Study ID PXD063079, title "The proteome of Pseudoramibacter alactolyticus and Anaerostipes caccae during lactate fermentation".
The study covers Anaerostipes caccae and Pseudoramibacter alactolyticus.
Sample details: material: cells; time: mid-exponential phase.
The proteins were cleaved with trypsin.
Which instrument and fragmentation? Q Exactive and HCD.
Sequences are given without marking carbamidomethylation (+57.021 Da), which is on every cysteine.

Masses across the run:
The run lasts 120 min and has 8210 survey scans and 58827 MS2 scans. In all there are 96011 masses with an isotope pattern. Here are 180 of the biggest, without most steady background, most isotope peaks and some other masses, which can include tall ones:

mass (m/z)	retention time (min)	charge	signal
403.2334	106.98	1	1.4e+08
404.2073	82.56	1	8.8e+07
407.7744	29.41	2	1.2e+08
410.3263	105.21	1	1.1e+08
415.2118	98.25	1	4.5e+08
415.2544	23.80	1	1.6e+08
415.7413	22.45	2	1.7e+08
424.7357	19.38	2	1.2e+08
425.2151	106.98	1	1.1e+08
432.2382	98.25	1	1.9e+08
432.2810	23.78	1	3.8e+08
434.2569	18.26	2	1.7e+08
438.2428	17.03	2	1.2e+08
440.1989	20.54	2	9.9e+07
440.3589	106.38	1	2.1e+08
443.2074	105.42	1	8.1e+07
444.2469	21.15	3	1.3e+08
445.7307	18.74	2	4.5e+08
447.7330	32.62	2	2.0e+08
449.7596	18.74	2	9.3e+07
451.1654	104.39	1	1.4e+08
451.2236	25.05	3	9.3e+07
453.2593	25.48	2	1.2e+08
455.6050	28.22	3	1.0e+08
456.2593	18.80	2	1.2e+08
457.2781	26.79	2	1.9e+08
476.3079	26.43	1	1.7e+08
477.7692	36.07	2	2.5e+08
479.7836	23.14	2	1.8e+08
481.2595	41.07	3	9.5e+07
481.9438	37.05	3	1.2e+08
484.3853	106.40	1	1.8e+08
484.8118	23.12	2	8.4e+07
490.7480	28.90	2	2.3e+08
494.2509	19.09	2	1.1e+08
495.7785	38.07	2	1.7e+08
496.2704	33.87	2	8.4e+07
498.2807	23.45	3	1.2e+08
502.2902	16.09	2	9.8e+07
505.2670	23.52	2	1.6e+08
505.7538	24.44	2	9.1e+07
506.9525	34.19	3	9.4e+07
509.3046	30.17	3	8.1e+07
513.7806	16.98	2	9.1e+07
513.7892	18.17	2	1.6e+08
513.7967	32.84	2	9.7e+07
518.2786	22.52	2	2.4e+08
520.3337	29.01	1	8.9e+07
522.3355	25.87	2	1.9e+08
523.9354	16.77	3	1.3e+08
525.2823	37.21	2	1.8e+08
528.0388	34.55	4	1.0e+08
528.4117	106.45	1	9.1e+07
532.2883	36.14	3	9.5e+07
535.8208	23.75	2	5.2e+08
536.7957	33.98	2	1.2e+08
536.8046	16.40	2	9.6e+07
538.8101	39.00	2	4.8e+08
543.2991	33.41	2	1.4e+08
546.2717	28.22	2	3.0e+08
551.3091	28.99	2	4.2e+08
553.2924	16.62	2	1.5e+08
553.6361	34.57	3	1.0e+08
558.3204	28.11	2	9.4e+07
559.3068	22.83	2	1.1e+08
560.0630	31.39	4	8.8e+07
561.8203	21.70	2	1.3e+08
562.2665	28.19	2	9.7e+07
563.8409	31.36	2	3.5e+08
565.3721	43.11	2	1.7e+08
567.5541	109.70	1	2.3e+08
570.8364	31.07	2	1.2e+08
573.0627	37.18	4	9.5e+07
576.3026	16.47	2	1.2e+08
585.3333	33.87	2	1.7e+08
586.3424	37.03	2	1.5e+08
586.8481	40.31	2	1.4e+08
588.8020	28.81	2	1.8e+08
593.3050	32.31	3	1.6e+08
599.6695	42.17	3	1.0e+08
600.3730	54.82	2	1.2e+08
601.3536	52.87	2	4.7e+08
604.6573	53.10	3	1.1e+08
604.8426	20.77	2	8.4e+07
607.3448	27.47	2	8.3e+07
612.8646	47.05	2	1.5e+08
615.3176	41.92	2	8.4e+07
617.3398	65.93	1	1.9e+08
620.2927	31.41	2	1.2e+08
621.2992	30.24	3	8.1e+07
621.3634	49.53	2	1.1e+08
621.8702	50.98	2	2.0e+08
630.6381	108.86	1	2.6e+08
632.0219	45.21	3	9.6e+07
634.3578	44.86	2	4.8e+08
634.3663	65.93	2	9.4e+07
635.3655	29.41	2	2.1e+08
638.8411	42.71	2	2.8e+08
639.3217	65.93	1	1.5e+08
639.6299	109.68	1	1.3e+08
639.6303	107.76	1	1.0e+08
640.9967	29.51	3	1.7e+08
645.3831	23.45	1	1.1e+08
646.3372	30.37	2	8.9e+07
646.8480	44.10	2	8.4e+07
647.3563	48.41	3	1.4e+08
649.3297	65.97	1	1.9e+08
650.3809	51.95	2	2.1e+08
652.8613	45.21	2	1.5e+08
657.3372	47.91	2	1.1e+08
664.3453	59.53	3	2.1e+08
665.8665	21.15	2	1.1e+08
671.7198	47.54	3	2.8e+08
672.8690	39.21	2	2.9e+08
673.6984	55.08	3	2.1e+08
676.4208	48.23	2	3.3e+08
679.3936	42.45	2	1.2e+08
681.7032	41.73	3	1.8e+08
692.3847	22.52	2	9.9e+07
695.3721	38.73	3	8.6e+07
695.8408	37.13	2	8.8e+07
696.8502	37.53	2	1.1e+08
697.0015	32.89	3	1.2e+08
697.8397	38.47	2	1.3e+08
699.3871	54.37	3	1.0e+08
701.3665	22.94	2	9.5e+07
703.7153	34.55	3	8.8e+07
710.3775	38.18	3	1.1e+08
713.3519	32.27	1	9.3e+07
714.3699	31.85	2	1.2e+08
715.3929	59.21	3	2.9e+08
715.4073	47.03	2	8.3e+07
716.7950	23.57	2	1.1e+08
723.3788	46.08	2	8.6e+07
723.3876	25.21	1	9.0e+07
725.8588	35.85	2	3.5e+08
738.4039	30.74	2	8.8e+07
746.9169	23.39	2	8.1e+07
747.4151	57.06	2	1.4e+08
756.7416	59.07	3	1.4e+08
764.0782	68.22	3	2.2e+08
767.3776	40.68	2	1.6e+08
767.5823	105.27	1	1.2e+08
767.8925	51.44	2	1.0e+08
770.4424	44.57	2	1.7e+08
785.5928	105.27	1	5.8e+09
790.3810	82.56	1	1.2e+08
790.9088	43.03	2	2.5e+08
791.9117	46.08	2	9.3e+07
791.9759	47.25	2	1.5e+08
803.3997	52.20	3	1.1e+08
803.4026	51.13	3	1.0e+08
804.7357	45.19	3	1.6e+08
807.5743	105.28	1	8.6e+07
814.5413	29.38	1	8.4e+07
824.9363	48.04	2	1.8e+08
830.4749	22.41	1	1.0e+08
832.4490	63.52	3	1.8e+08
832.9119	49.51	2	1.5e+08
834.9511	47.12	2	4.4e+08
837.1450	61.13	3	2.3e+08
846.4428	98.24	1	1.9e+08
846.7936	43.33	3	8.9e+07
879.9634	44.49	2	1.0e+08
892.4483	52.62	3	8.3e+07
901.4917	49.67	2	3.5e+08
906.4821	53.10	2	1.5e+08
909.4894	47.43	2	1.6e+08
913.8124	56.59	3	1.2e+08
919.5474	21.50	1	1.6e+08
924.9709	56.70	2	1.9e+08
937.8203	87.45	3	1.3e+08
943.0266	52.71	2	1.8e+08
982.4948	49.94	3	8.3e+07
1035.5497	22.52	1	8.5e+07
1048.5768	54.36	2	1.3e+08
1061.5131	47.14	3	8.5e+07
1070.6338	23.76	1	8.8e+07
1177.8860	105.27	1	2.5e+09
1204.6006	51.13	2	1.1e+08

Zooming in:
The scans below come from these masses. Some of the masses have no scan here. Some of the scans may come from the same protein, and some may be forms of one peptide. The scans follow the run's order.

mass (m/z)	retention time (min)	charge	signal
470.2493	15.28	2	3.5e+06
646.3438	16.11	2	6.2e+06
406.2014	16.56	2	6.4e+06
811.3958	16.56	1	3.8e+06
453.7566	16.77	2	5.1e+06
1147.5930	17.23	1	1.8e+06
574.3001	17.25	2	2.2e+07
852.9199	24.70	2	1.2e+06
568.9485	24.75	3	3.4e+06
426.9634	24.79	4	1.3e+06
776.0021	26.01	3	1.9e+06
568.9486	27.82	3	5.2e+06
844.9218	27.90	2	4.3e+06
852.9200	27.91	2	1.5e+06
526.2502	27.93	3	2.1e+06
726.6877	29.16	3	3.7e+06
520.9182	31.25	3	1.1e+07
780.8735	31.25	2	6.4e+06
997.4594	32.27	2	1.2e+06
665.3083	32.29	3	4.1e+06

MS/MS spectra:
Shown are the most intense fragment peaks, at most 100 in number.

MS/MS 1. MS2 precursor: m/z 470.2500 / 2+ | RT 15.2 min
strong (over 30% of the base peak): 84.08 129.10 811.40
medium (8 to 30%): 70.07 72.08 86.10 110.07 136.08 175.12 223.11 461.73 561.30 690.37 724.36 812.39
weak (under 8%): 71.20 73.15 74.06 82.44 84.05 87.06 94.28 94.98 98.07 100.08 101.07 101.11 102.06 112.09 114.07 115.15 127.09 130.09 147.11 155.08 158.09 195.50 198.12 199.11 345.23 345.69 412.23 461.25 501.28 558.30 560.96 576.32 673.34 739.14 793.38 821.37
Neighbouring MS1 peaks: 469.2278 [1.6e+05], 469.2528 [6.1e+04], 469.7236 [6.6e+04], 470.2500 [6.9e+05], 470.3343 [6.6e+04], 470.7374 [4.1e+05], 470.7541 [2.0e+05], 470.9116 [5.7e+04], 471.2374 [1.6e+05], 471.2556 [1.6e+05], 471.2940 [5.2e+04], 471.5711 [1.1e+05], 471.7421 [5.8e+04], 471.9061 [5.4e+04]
Call: KSYSEGLR
Confidence: 99%
Close rivals: none
Ions assigned: 175.12: y1, 345.23: y3, 561.30: y5, 724.36: y6, 811.40: y7, 158.09: y1-17, 793.38: y7-18, 198.12: b2-18, 199.11: b2-17, 101.11: a1, 461.25: prec-18^2+, 461.73: prec-17^2+, 84.05: immonium E-18, 84.08: immonium K-17, 86.10: immonium L/I, 102.06: immonium E, 112.09: immonium R-17, 136.08: immonium Y

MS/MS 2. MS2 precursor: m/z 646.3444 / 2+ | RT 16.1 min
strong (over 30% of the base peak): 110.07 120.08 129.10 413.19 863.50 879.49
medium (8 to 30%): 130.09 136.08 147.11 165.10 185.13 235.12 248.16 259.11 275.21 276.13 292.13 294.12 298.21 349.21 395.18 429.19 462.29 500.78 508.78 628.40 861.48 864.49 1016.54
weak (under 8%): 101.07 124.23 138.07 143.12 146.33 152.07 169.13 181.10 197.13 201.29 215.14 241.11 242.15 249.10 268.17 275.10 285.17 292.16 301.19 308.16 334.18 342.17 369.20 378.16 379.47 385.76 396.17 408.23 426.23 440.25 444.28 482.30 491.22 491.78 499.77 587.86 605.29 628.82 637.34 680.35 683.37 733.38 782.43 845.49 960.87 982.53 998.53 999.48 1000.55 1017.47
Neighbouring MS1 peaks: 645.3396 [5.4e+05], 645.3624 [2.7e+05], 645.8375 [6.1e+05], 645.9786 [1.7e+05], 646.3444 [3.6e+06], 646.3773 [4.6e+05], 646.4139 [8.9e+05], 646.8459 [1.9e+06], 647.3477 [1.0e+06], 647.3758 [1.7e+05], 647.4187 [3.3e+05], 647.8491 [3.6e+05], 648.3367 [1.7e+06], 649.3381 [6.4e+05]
Call: none found

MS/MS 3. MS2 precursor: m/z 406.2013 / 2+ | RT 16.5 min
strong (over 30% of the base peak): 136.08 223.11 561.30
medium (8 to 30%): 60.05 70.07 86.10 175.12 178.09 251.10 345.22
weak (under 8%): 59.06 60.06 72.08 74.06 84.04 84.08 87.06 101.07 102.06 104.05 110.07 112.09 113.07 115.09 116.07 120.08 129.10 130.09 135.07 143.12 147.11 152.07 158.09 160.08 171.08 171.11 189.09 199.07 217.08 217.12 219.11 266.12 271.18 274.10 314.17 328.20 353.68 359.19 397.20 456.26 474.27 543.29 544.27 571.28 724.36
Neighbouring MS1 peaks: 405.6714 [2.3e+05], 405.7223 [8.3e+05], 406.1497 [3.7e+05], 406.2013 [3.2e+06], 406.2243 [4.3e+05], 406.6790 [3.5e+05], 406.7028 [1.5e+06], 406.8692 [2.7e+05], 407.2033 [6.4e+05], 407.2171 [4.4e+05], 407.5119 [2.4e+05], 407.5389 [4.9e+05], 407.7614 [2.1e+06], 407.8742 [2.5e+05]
Against scan 1, the neutral mass is about 128.10 Da lighter. Shared peaks include that scan's y1, y3, y5 and y6.
Call: SYSEGLR
Confidence: 99%
Close rivals: none
Ions assigned: 175.12: y1, 345.22: y3, 474.27: y4, 561.30: y5, 724.36: y6, 251.10: b2, 158.09: y1-17, 271.18: y2-17, 328.20: y3-17, 456.26: y4-18, 543.29: y5-18, 544.27: y5-17, 353.68: y6-18^2+, 60.05: a1, 223.11: a2, 397.20: prec-18^2+, 143.12: internal GL-28, 171.11: internal GL, 189.09: internal SE-28, 199.07: internal SE-18, 217.08: internal SE, 274.10: internal SEG, 84.04: immonium E-18, 86.10: immonium L/I, 102.06: immonium E, 112.09: immonium R-17, 136.08: immonium Y

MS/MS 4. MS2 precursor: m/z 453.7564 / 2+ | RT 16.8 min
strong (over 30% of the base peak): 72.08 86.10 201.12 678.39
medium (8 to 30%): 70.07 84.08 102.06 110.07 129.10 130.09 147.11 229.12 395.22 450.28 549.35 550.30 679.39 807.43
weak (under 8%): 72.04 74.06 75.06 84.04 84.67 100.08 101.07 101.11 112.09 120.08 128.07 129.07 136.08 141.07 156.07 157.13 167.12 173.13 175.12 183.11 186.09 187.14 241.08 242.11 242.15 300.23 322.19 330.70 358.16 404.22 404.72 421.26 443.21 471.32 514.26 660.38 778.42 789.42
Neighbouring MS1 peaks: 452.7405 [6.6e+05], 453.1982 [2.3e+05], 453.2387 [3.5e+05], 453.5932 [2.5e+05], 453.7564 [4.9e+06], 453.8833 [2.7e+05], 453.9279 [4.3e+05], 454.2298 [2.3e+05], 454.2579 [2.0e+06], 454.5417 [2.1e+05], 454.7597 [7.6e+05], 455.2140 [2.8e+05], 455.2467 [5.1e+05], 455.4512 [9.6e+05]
Call: VEEVFRK
Confidence: 99%
Close rivals: none
Ions assigned: 147.11: y1, 450.28: y3, 549.35: y4, 678.39: y5, 807.43: y6, 404.22: y6^2+, 229.12: b2, 358.16: b3, 129.10: y1-18, 130.09: y1-17, 660.38: y5-18, 330.70: y5-18^2+, 789.42: y6-18, 395.22: y6-18^2+, 201.12: a2, 72.08: immonium V, 84.04: immonium E-18, 84.08: immonium K-17, 101.11: immonium K, 102.06: immonium E, 112.09: immonium R-17, 120.08: immonium F

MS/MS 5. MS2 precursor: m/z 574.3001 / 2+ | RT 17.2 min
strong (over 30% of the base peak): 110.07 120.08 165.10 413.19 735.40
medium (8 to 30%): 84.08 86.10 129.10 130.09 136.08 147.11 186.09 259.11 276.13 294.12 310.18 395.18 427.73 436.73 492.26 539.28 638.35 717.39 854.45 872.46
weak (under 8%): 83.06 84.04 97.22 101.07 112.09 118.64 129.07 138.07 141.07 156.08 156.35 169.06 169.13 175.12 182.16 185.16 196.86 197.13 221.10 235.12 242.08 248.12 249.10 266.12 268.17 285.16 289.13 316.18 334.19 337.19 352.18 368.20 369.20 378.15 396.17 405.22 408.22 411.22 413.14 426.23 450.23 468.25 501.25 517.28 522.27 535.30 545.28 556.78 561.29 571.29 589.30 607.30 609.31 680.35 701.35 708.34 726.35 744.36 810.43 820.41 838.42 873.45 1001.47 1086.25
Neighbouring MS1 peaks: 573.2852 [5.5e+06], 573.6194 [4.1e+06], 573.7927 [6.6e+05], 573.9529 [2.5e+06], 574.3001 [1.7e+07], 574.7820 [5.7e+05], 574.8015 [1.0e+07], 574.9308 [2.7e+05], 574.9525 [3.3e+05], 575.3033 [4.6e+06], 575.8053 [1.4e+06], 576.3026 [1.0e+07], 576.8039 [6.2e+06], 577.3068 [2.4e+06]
Call: FQHPVAGTYK
Confidence: 99%
Close rivals: none
Ions assigned: 147.11: y1, 310.18: y2, 411.22: y3, 468.25: y4, 539.28: y5, 638.35: y6, 735.40: y7, 368.20: y7^2+, 872.46: y8, 436.73: y8^2+, 276.13: b2, 413.19: b3, 609.31: b5, 680.35: b6, 838.42: b8, 1001.47: b9, 501.25: b9^2+, 129.10: y1-18, 130.09: y1-17, 450.23: y4-18, 717.39: y7-18, 854.45: y8-18, 427.73: y8-18^2+, 492.26: y9-17^2+, 259.11: b2-17, 395.18: b3-18, 396.17: b3-17, 820.41: b8-18, 810.43: a8, 129.07: internal AG, 169.13: internal PV-28, 197.13: internal PV, 235.12: internal HP, 266.12: internal QH, 268.17: internal PVA, 334.19: internal HPV, 405.22: internal HPVA, 426.23: internal PVAGT, 589.30: internal PVAGTY, 84.04: immonium Q-17, 84.08: immonium K-17, 101.07: immonium Q, 110.07: immonium H, 120.08: immonium F, 136.08: immonium Y

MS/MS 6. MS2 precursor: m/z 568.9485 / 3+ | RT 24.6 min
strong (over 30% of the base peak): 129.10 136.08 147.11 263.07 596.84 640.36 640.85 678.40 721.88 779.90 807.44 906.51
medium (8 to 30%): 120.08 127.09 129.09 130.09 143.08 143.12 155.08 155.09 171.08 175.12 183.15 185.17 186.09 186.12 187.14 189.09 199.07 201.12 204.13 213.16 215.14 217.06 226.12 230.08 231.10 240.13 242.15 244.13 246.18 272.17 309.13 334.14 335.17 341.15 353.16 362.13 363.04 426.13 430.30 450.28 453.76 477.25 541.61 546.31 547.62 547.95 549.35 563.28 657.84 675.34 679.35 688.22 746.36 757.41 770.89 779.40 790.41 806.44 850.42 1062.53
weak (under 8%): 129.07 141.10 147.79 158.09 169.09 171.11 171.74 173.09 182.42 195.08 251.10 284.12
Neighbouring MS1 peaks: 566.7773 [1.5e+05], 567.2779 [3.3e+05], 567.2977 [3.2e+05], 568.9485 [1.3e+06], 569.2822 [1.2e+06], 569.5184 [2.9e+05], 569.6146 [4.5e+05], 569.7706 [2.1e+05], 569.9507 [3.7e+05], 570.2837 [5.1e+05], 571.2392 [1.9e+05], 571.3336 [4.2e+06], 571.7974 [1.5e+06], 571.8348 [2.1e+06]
Compared with scan 4, the neutral mass is about 798.33 Da heavier. Recurring here: that scan's y1, y3, y4, y5 and y6.
Call: M(ox)DYSTGKVEEVFRK
Confidence: 99%
Close rivals: none
Ions assigned: 147.11: y1, 450.28: y3, 549.35: y4, 678.40: y5, 807.44: y6, 906.51: y7, 453.76: y7^2+, 546.31: y9^2+, 596.84: y10^2+, 640.36: y11^2+, 721.88: y12^2+, 779.40: y13^2+, 263.07: b2, 426.13: b3, 129.10: y1-18, 130.09: y1-17, 790.41: y6-17, 770.89: y13-17^2+, 199.07: b2-64, 547.62: prec-64^3+, 563.28: prec-17^3+, 171.08: internal ST-18, 186.12: internal GK, 189.09: internal ST, 251.10: internal YS, 120.08: immonium F, 136.08: immonium Y, 547.95: prec-64^3+ 13C, 779.90: y13^2+ 13C

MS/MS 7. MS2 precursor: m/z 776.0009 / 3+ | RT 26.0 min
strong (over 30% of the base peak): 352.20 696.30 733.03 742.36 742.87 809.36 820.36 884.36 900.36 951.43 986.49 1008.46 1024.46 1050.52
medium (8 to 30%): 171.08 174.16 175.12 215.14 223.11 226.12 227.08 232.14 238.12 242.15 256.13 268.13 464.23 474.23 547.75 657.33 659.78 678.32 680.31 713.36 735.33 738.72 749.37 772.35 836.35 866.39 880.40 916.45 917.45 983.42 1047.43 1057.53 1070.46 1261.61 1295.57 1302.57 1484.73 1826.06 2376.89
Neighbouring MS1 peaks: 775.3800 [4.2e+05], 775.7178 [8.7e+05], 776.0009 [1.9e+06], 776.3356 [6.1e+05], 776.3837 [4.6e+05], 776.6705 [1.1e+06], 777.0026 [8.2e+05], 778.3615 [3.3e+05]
Call: TLHPDNMAAGPASYGM(ox)TDTM(ox)GR
Confidence: 85%
Close rivals: TLHPDNMAAGP(ox)ASYGM(ox)TDTMGR (confidence 10%)
Too few site-determining ions to place the modification firmly.
Ions assigned (first sequence): 175.12: y1, 232.14: y2, 696.30: y6, 900.36: y8, 659.78: y12^2+, 215.14: b2, 352.20: b3, 678.32: b6, 809.36: b7, 880.40: b8, 951.43: b9, 1008.46: b10, 866.39: b17^2+, 1047.43: y20-18^2+, 226.12: internal AGP, 238.12: internal PAS-18, 256.13: internal PAS

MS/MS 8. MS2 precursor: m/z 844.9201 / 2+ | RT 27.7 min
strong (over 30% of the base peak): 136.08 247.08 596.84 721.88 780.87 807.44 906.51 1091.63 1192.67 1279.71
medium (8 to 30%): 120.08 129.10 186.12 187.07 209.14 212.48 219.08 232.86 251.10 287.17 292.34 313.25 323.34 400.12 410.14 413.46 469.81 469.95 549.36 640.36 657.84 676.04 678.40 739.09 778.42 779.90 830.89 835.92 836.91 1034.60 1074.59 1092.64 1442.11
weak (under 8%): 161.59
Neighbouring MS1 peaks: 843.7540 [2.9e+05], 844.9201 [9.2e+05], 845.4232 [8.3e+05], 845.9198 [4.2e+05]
Against scan 6, this peptide measures about 16.00 Da lighter. Recurring here: scan 6's y4, y5, y6, y7, y10^2+, y11^2+ and y12^2+. Shifted by that mass: scan 6's b2 to 247.08, b3 to 410.14.
Call: MDYSTGKVEEVFRK
Confidence: 99%
Close rivals: none
Ions assigned: 549.36: y4, 678.40: y5, 807.44: y6, 906.51: y7, 1034.60: y8, 1091.63: y9, 1192.67: y10, 596.84: y10^2+, 1279.71: y11, 640.36: y11^2+, 721.88: y12^2+, 247.08: b2, 410.14: b3, 129.10: y1-18, 219.08: a2, 835.92: prec-18^2+, 251.10: internal YS, 287.17: internal TGK, 120.08: immonium F, 136.08: immonium Y

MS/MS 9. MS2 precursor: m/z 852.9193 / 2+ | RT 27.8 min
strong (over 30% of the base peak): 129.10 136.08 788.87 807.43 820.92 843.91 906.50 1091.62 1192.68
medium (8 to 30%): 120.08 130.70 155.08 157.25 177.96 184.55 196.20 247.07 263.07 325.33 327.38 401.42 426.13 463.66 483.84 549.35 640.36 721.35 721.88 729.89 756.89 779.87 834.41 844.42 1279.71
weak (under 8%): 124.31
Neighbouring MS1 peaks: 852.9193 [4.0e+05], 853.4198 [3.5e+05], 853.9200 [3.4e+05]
Same neutral mass as scan 6, in a different charge state, but 3 min later. Shared peaks include scan 6's b2, b3, y4, y6, y7, y11^2+ and y12^2+.
Call: M(ox)DYSTGKVEEVFRK
Confidence: 99%
Close rivals: none
Ions assigned: 549.35: y4, 807.43: y6, 906.50: y7, 1091.62: y9, 1192.68: y10, 1279.71: y11, 640.36: y11^2+, 721.88: y12^2+, 263.07: b2, 426.13: b3, 779.87: b13^2+, 129.10: y1-18, 820.92: prec-64^2+, 843.91: prec-18^2+, 120.08: immonium F, 136.08: immonium Y

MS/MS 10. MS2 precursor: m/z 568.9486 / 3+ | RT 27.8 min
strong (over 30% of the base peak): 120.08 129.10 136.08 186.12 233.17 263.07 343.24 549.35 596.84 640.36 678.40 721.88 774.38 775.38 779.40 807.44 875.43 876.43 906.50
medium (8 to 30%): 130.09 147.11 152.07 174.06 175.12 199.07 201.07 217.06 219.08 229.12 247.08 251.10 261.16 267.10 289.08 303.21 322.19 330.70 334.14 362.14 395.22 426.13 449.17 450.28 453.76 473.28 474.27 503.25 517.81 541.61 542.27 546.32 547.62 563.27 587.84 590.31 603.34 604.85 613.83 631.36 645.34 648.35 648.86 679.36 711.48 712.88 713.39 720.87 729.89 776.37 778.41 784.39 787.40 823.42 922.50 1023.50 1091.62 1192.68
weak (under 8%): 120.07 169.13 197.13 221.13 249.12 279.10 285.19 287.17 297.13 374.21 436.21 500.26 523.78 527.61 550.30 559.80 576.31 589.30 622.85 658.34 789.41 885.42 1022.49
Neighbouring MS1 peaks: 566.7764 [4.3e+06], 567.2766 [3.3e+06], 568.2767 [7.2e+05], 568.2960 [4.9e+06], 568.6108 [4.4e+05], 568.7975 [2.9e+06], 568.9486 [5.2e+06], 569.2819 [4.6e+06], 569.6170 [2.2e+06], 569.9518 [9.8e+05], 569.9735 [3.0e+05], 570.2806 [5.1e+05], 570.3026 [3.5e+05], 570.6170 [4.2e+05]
The same neutral mass as scan 9, in a different charge state and at about the same time. Shared peaks include scan 9's b3, y4, y6, y7, y9, y10, y11^2+ and y12^2+.
Call: M(ox)DYSTGKVEEVFRK
Confidence: 99%
Close rivals: none
Ions assigned: 147.11: y1, 303.21: y2, 450.28: y3, 549.35: y4, 678.40: y5, 807.44: y6, 906.50: y7, 453.76: y7^2+, 517.81: y8^2+, 1091.62: y9, 546.32: y9^2+, 1192.68: y10, 596.84: y10^2+, 640.36: y11^2+, 721.88: y12^2+, 779.40: y13^2+, 263.07: b2, 426.13: b3, 129.10: y1-18, 130.09: y1-17, 330.70: y5-18^2+, 395.22: y6-18^2+, 712.88: y12-18^2+, 199.07: b2-64, 362.14: b3-64, 449.17: b4-64, 547.62: prec-64^3+, 563.27: prec-17^3+, 186.12: internal GK, 229.12: internal VE, 251.10: internal YS, 279.10: internal DY, 285.19: internal GKV, 287.17: internal TGK, 374.21: internal STGK, 120.08: immonium F, 136.08: immonium Y
Probable co-eluting peptide: LFTGQDMPVK, 2+, precursor 568.29. Ions: 261.16: b2, 343.24: y3, 474.27: y4, 589.30: y5, 774.38: y7, 875.43: y8, 1022.49: y9

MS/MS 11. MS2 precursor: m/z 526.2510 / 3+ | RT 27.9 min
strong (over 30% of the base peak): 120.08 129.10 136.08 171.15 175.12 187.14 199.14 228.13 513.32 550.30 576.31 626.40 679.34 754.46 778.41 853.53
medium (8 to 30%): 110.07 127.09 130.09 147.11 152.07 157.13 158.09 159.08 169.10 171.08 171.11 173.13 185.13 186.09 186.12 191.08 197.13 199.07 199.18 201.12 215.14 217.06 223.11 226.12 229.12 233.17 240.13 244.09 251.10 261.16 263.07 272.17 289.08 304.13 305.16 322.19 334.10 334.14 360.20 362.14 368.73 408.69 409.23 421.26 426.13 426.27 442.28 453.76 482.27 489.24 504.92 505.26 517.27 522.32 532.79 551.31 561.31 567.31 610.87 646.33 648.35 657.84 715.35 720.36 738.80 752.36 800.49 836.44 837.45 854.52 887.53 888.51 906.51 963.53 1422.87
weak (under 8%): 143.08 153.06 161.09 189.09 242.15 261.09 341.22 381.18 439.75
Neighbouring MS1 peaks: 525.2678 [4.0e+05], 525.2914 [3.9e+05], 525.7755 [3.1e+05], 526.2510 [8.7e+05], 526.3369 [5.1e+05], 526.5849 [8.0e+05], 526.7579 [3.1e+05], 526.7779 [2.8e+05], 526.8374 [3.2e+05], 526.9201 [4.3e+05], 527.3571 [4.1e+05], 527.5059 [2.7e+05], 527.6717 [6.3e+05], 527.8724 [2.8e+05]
Against scan 6, this peptide measures about 128.09 Da lighter. Shared peaks include scan 6's b2 and b3. Moved by the same mass: that scan's y3 to 322.19 (y2 here), y4 to 421.26 (y3 here), y5 to 550.30 (y4 here), y6 to 679.34 (y5 here), y7 to 778.41 (y6 here).
Call: M(ox)DYSTGKVEEVFR
Confidence: 99%
Close rivals: none
Ions assigned: 175.12: y1, 322.19: y2, 421.26: y3, 550.30: y4, 679.34: y5, 778.41: y6, 906.51: y7, 453.76: y7^2+, 963.53: y8, 482.27: y8^2+, 532.79: y9^2+, 576.31: y10^2+, 657.84: y11^2+, 715.35: y12^2+, 263.07: b2, 426.13: b3, 158.09: y1-17, 305.16: y2-17, 567.31: y10-18^2+, 199.07: b2-64, 362.14: b3-64, 504.92: prec-64^3+, 120.08: immonium F, 136.08: immonium Y, 505.26: prec-64^3+ 13C

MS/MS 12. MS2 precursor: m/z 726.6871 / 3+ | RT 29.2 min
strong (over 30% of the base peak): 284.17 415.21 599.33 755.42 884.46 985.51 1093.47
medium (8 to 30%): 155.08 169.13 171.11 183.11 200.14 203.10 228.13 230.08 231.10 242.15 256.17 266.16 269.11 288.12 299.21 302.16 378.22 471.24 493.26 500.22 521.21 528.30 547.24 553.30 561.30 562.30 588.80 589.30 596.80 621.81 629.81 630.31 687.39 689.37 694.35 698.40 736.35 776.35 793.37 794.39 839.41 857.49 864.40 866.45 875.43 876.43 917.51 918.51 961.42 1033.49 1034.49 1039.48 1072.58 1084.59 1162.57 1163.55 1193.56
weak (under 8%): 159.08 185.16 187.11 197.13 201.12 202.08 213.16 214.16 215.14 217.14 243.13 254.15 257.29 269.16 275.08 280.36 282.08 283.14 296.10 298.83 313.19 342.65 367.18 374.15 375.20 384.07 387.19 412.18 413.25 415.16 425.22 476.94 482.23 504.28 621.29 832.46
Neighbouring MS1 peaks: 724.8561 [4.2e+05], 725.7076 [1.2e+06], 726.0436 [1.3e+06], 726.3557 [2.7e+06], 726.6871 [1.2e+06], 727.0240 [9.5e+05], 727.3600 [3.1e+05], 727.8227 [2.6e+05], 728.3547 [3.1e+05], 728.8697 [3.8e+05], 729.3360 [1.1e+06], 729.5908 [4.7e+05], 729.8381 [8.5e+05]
Call: AKVNCYGANDVTEGVAIMHK as its M+1 isotope
Confidence: 99%
Close rivals: none
Ions assigned: 284.17: y2, 415.21: y3, 528.30: y4, 599.33: y5, 698.40: y6, 755.42: y7, 378.22: y7^2+, 884.46: y8, 985.51: y9, 493.26: y9^2+, 1084.59: y10, 200.14: b2, 299.21: b3, 413.25: b4, 736.35: b6, 793.37: b7, 864.40: b8, 1093.47: b10, 547.24: b10^2+, 266.16: y2-18, 866.45: y8-18, 183.11: b2-17, 961.42: b9-17, 171.11: internal VA, 201.12: internal VT, 202.08: internal ND-28, 203.10: internal TE-28, 228.13: internal GVA, 230.08: internal ND, 231.10: internal TE, 269.11: internal MH, 275.08: internal NC, 288.12: internal TEG, 374.15: internal VNC, 387.19: internal VTEG

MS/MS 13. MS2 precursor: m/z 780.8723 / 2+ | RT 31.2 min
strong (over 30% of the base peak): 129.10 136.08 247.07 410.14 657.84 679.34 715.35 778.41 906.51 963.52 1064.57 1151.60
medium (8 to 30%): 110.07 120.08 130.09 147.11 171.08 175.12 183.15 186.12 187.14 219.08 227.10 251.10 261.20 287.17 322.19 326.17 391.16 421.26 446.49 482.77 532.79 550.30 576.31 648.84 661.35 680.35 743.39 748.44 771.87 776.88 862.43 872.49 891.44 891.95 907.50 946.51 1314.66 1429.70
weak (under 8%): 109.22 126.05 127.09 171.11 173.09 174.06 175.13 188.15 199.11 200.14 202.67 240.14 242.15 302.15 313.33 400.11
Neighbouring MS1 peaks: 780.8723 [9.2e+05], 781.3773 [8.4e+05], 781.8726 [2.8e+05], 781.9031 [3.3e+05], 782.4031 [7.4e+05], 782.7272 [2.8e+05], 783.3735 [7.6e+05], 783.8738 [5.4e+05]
Compared with scan 11, the neutral mass is about 16.00 Da lighter. Shared peaks include scan 11's y5, y6, y7, y8, y9^2+, y10^2+, y11^2+ and y12^2+. Shifted by that mass: that scan's b2 to 247.07, b3 to 410.14.
Call: MDYSTGKVEEVFR
Confidence: 99%
Close rivals: none
Ions assigned: 175.12: y1, 322.19: y2, 421.26: y3, 550.30: y4, 679.34: y5, 778.41: y6, 906.51: y7, 963.52: y8, 1064.57: y9, 532.79: y9^2+, 1151.60: y10, 576.31: y10^2+, 1314.66: y11, 657.84: y11^2+, 1429.70: y12, 715.35: y12^2+, 247.07: b2, 410.14: b3, 946.51: y8-17, 648.84: y11-18^2+, 219.08: a2, 771.87: prec-18^2+, 186.12: internal GK, 251.10: internal YS, 287.17: internal TGK, 120.08: immonium F, 136.08: immonium Y

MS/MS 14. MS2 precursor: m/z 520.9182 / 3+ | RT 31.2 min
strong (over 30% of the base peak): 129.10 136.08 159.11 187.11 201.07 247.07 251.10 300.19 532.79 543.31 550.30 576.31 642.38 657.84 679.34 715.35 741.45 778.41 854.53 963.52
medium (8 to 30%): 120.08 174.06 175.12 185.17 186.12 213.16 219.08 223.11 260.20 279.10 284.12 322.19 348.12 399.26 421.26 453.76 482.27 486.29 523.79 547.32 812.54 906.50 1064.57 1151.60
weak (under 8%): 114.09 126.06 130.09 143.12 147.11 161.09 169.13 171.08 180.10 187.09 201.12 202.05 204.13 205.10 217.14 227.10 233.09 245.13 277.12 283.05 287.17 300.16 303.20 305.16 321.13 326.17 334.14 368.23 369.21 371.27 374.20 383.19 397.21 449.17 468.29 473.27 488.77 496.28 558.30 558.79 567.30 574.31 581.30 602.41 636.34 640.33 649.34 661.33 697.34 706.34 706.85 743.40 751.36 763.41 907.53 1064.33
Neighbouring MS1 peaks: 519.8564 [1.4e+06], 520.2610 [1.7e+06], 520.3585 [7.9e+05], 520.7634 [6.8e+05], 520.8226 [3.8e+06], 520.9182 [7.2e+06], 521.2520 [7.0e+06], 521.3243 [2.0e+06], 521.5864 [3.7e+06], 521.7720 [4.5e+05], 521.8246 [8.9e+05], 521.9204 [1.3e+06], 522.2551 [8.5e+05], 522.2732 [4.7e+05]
Same neutral mass as scan 13, in a different charge state and at about the same time. Shared peaks include scan 13's y7, y8, y9, y9^2+, y10, y10^2+, y11^2+ and y12^2+.
Call: MDYSTGKVEEVFR
Confidence: 99%
Close rivals: none
Ions assigned: 175.12: y1, 322.19: y2, 421.26: y3, 550.30: y4, 679.34: y5, 778.41: y6, 906.50: y7, 453.76: y7^2+, 963.52: y8, 482.27: y8^2+, 1064.57: y9, 532.79: y9^2+, 1151.60: y10, 576.31: y10^2+, 657.84: y11^2+, 715.35: y12^2+, 247.07: b2, 305.16: y2-17, 661.33: y5-18, 523.79: y9-18^2+, 567.30: y10-18^2+, 706.34: y12-18^2+, 219.08: a2, 186.12: internal GK, 223.11: internal YS-28, 233.09: internal YS-18, 251.10: internal YS, 279.10: internal DY, 287.17: internal TGK, 374.20: internal STGK, 120.08: immonium F, 136.08: immonium Y, 706.85: y12-18^2+ 13C
Probable co-eluting peptide: SVIVVGPELK, 2+, precursor 520.82. Ions: 147.11: y1, 187.11: b2, 260.20: y2, 300.19: b3, 399.26: b4, 486.29: y4, 543.31: y5, 642.38: y6, 741.45: y7, 854.53: y8

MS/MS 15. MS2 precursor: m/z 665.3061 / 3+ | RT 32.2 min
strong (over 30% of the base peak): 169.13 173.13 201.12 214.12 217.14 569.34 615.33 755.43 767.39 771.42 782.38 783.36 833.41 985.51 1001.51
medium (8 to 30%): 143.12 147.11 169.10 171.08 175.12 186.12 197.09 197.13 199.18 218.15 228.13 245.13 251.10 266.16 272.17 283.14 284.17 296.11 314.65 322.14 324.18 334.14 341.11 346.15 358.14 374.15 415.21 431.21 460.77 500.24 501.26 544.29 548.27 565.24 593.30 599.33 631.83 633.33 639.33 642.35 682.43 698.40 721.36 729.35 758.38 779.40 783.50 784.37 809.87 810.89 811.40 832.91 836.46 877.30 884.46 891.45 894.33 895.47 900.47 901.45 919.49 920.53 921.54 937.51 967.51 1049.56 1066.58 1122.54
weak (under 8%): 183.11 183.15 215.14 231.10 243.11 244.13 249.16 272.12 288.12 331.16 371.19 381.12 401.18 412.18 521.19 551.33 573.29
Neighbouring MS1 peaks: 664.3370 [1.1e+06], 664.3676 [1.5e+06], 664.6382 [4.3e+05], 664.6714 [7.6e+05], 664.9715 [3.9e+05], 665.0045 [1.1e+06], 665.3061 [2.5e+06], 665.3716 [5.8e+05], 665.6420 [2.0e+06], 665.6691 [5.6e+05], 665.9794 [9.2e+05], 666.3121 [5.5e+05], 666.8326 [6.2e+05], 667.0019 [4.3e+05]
Call: VNCYGANDVTEGVAIM(ox)HK
Confidence: 90%
Close rivals: none
Ions assigned: 147.11: y1, 284.17: y2, 431.21: y3, 544.29: y4, 615.33: y5, 771.42: y7, 900.47: y8, 1001.51: y9, 501.26: y9^2+, 729.35: y14^2+, 810.89: y15^2+, 214.12: b2, 374.15: b3, 894.33: b8, 266.16: y2-18, 551.33: y5-64, 836.46: y8-64, 937.51: y9-64, 197.09: b2-17, 186.12: a2, 346.15: a3, 228.13: internal GVA, 243.11: internal GAN, 288.12: internal TEG, 358.14: internal GAND, 811.40: y15^2+ 13C

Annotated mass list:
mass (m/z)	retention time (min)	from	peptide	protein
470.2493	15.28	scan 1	KSYSEGLR	GGGtGRT protein (B0MCT1)
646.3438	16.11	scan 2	unknown	-
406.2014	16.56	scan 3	SYSEGLR	GGGtGRT protein (B0MCT1)
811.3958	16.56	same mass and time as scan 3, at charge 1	SYSEGLR	GGGtGRT protein (B0MCT1)
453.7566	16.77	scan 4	VEEVFRK	GGGtGRT protein (B0MCT1)
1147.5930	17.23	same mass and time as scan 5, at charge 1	FQHPVAGTYK	GGGtGRT protein (B0MCT1)
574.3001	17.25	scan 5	FQHPVAGTYK	GGGtGRT protein (B0MCT1)
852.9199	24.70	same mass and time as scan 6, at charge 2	M(ox)DYSTGKVEEVFRK	GGGtGRT protein (B0MCT1)
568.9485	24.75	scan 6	M(ox)DYSTGKVEEVFRK	GGGtGRT protein (B0MCT1)
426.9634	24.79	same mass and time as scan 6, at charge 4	M(ox)DYSTGKVEEVFRK	GGGtGRT protein (B0MCT1)
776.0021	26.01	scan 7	TLHPDNMAAGPASYGM(ox)TDTM(ox)GR (site uncertain)	GGGtGRT protein (B0MCT1)
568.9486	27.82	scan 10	M(ox)DYSTGKVEEVFRK	GGGtGRT protein (B0MCT1)
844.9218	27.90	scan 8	MDYSTGKVEEVFRK	GGGtGRT protein (B0MCT1)
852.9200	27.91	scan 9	M(ox)DYSTGKVEEVFRK	GGGtGRT protein (B0MCT1)
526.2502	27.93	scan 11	M(ox)DYSTGKVEEVFR	GGGtGRT protein (B0MCT1)
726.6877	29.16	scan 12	AKVNCYGANDVTEGVAIMHK as its M+1 isotope	GGGtGRT protein (B0MCT1)
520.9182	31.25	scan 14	MDYSTGKVEEVFR	GGGtGRT protein (B0MCT1)
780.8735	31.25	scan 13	MDYSTGKVEEVFR	GGGtGRT protein (B0MCT1)
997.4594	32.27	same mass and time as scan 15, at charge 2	VNCYGANDVTEGVAIM(ox)HK	GGGtGRT protein (B0MCT1)
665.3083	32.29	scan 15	VNCYGANDVTEGVAIM(ox)HK	GGGtGRT protein (B0MCT1)

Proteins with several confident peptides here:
- Scans 1, 3, 4, 5, 6, 7, 8, 9, 10, 11, 12, 13, 14 and 15: 9 peptides of GGGtGRT protein (ANACAC_01373, B0MCT1, Anaerostipes caccae). These scans cover residues 177-217, 234-243 and 265-286 of its 336 residues.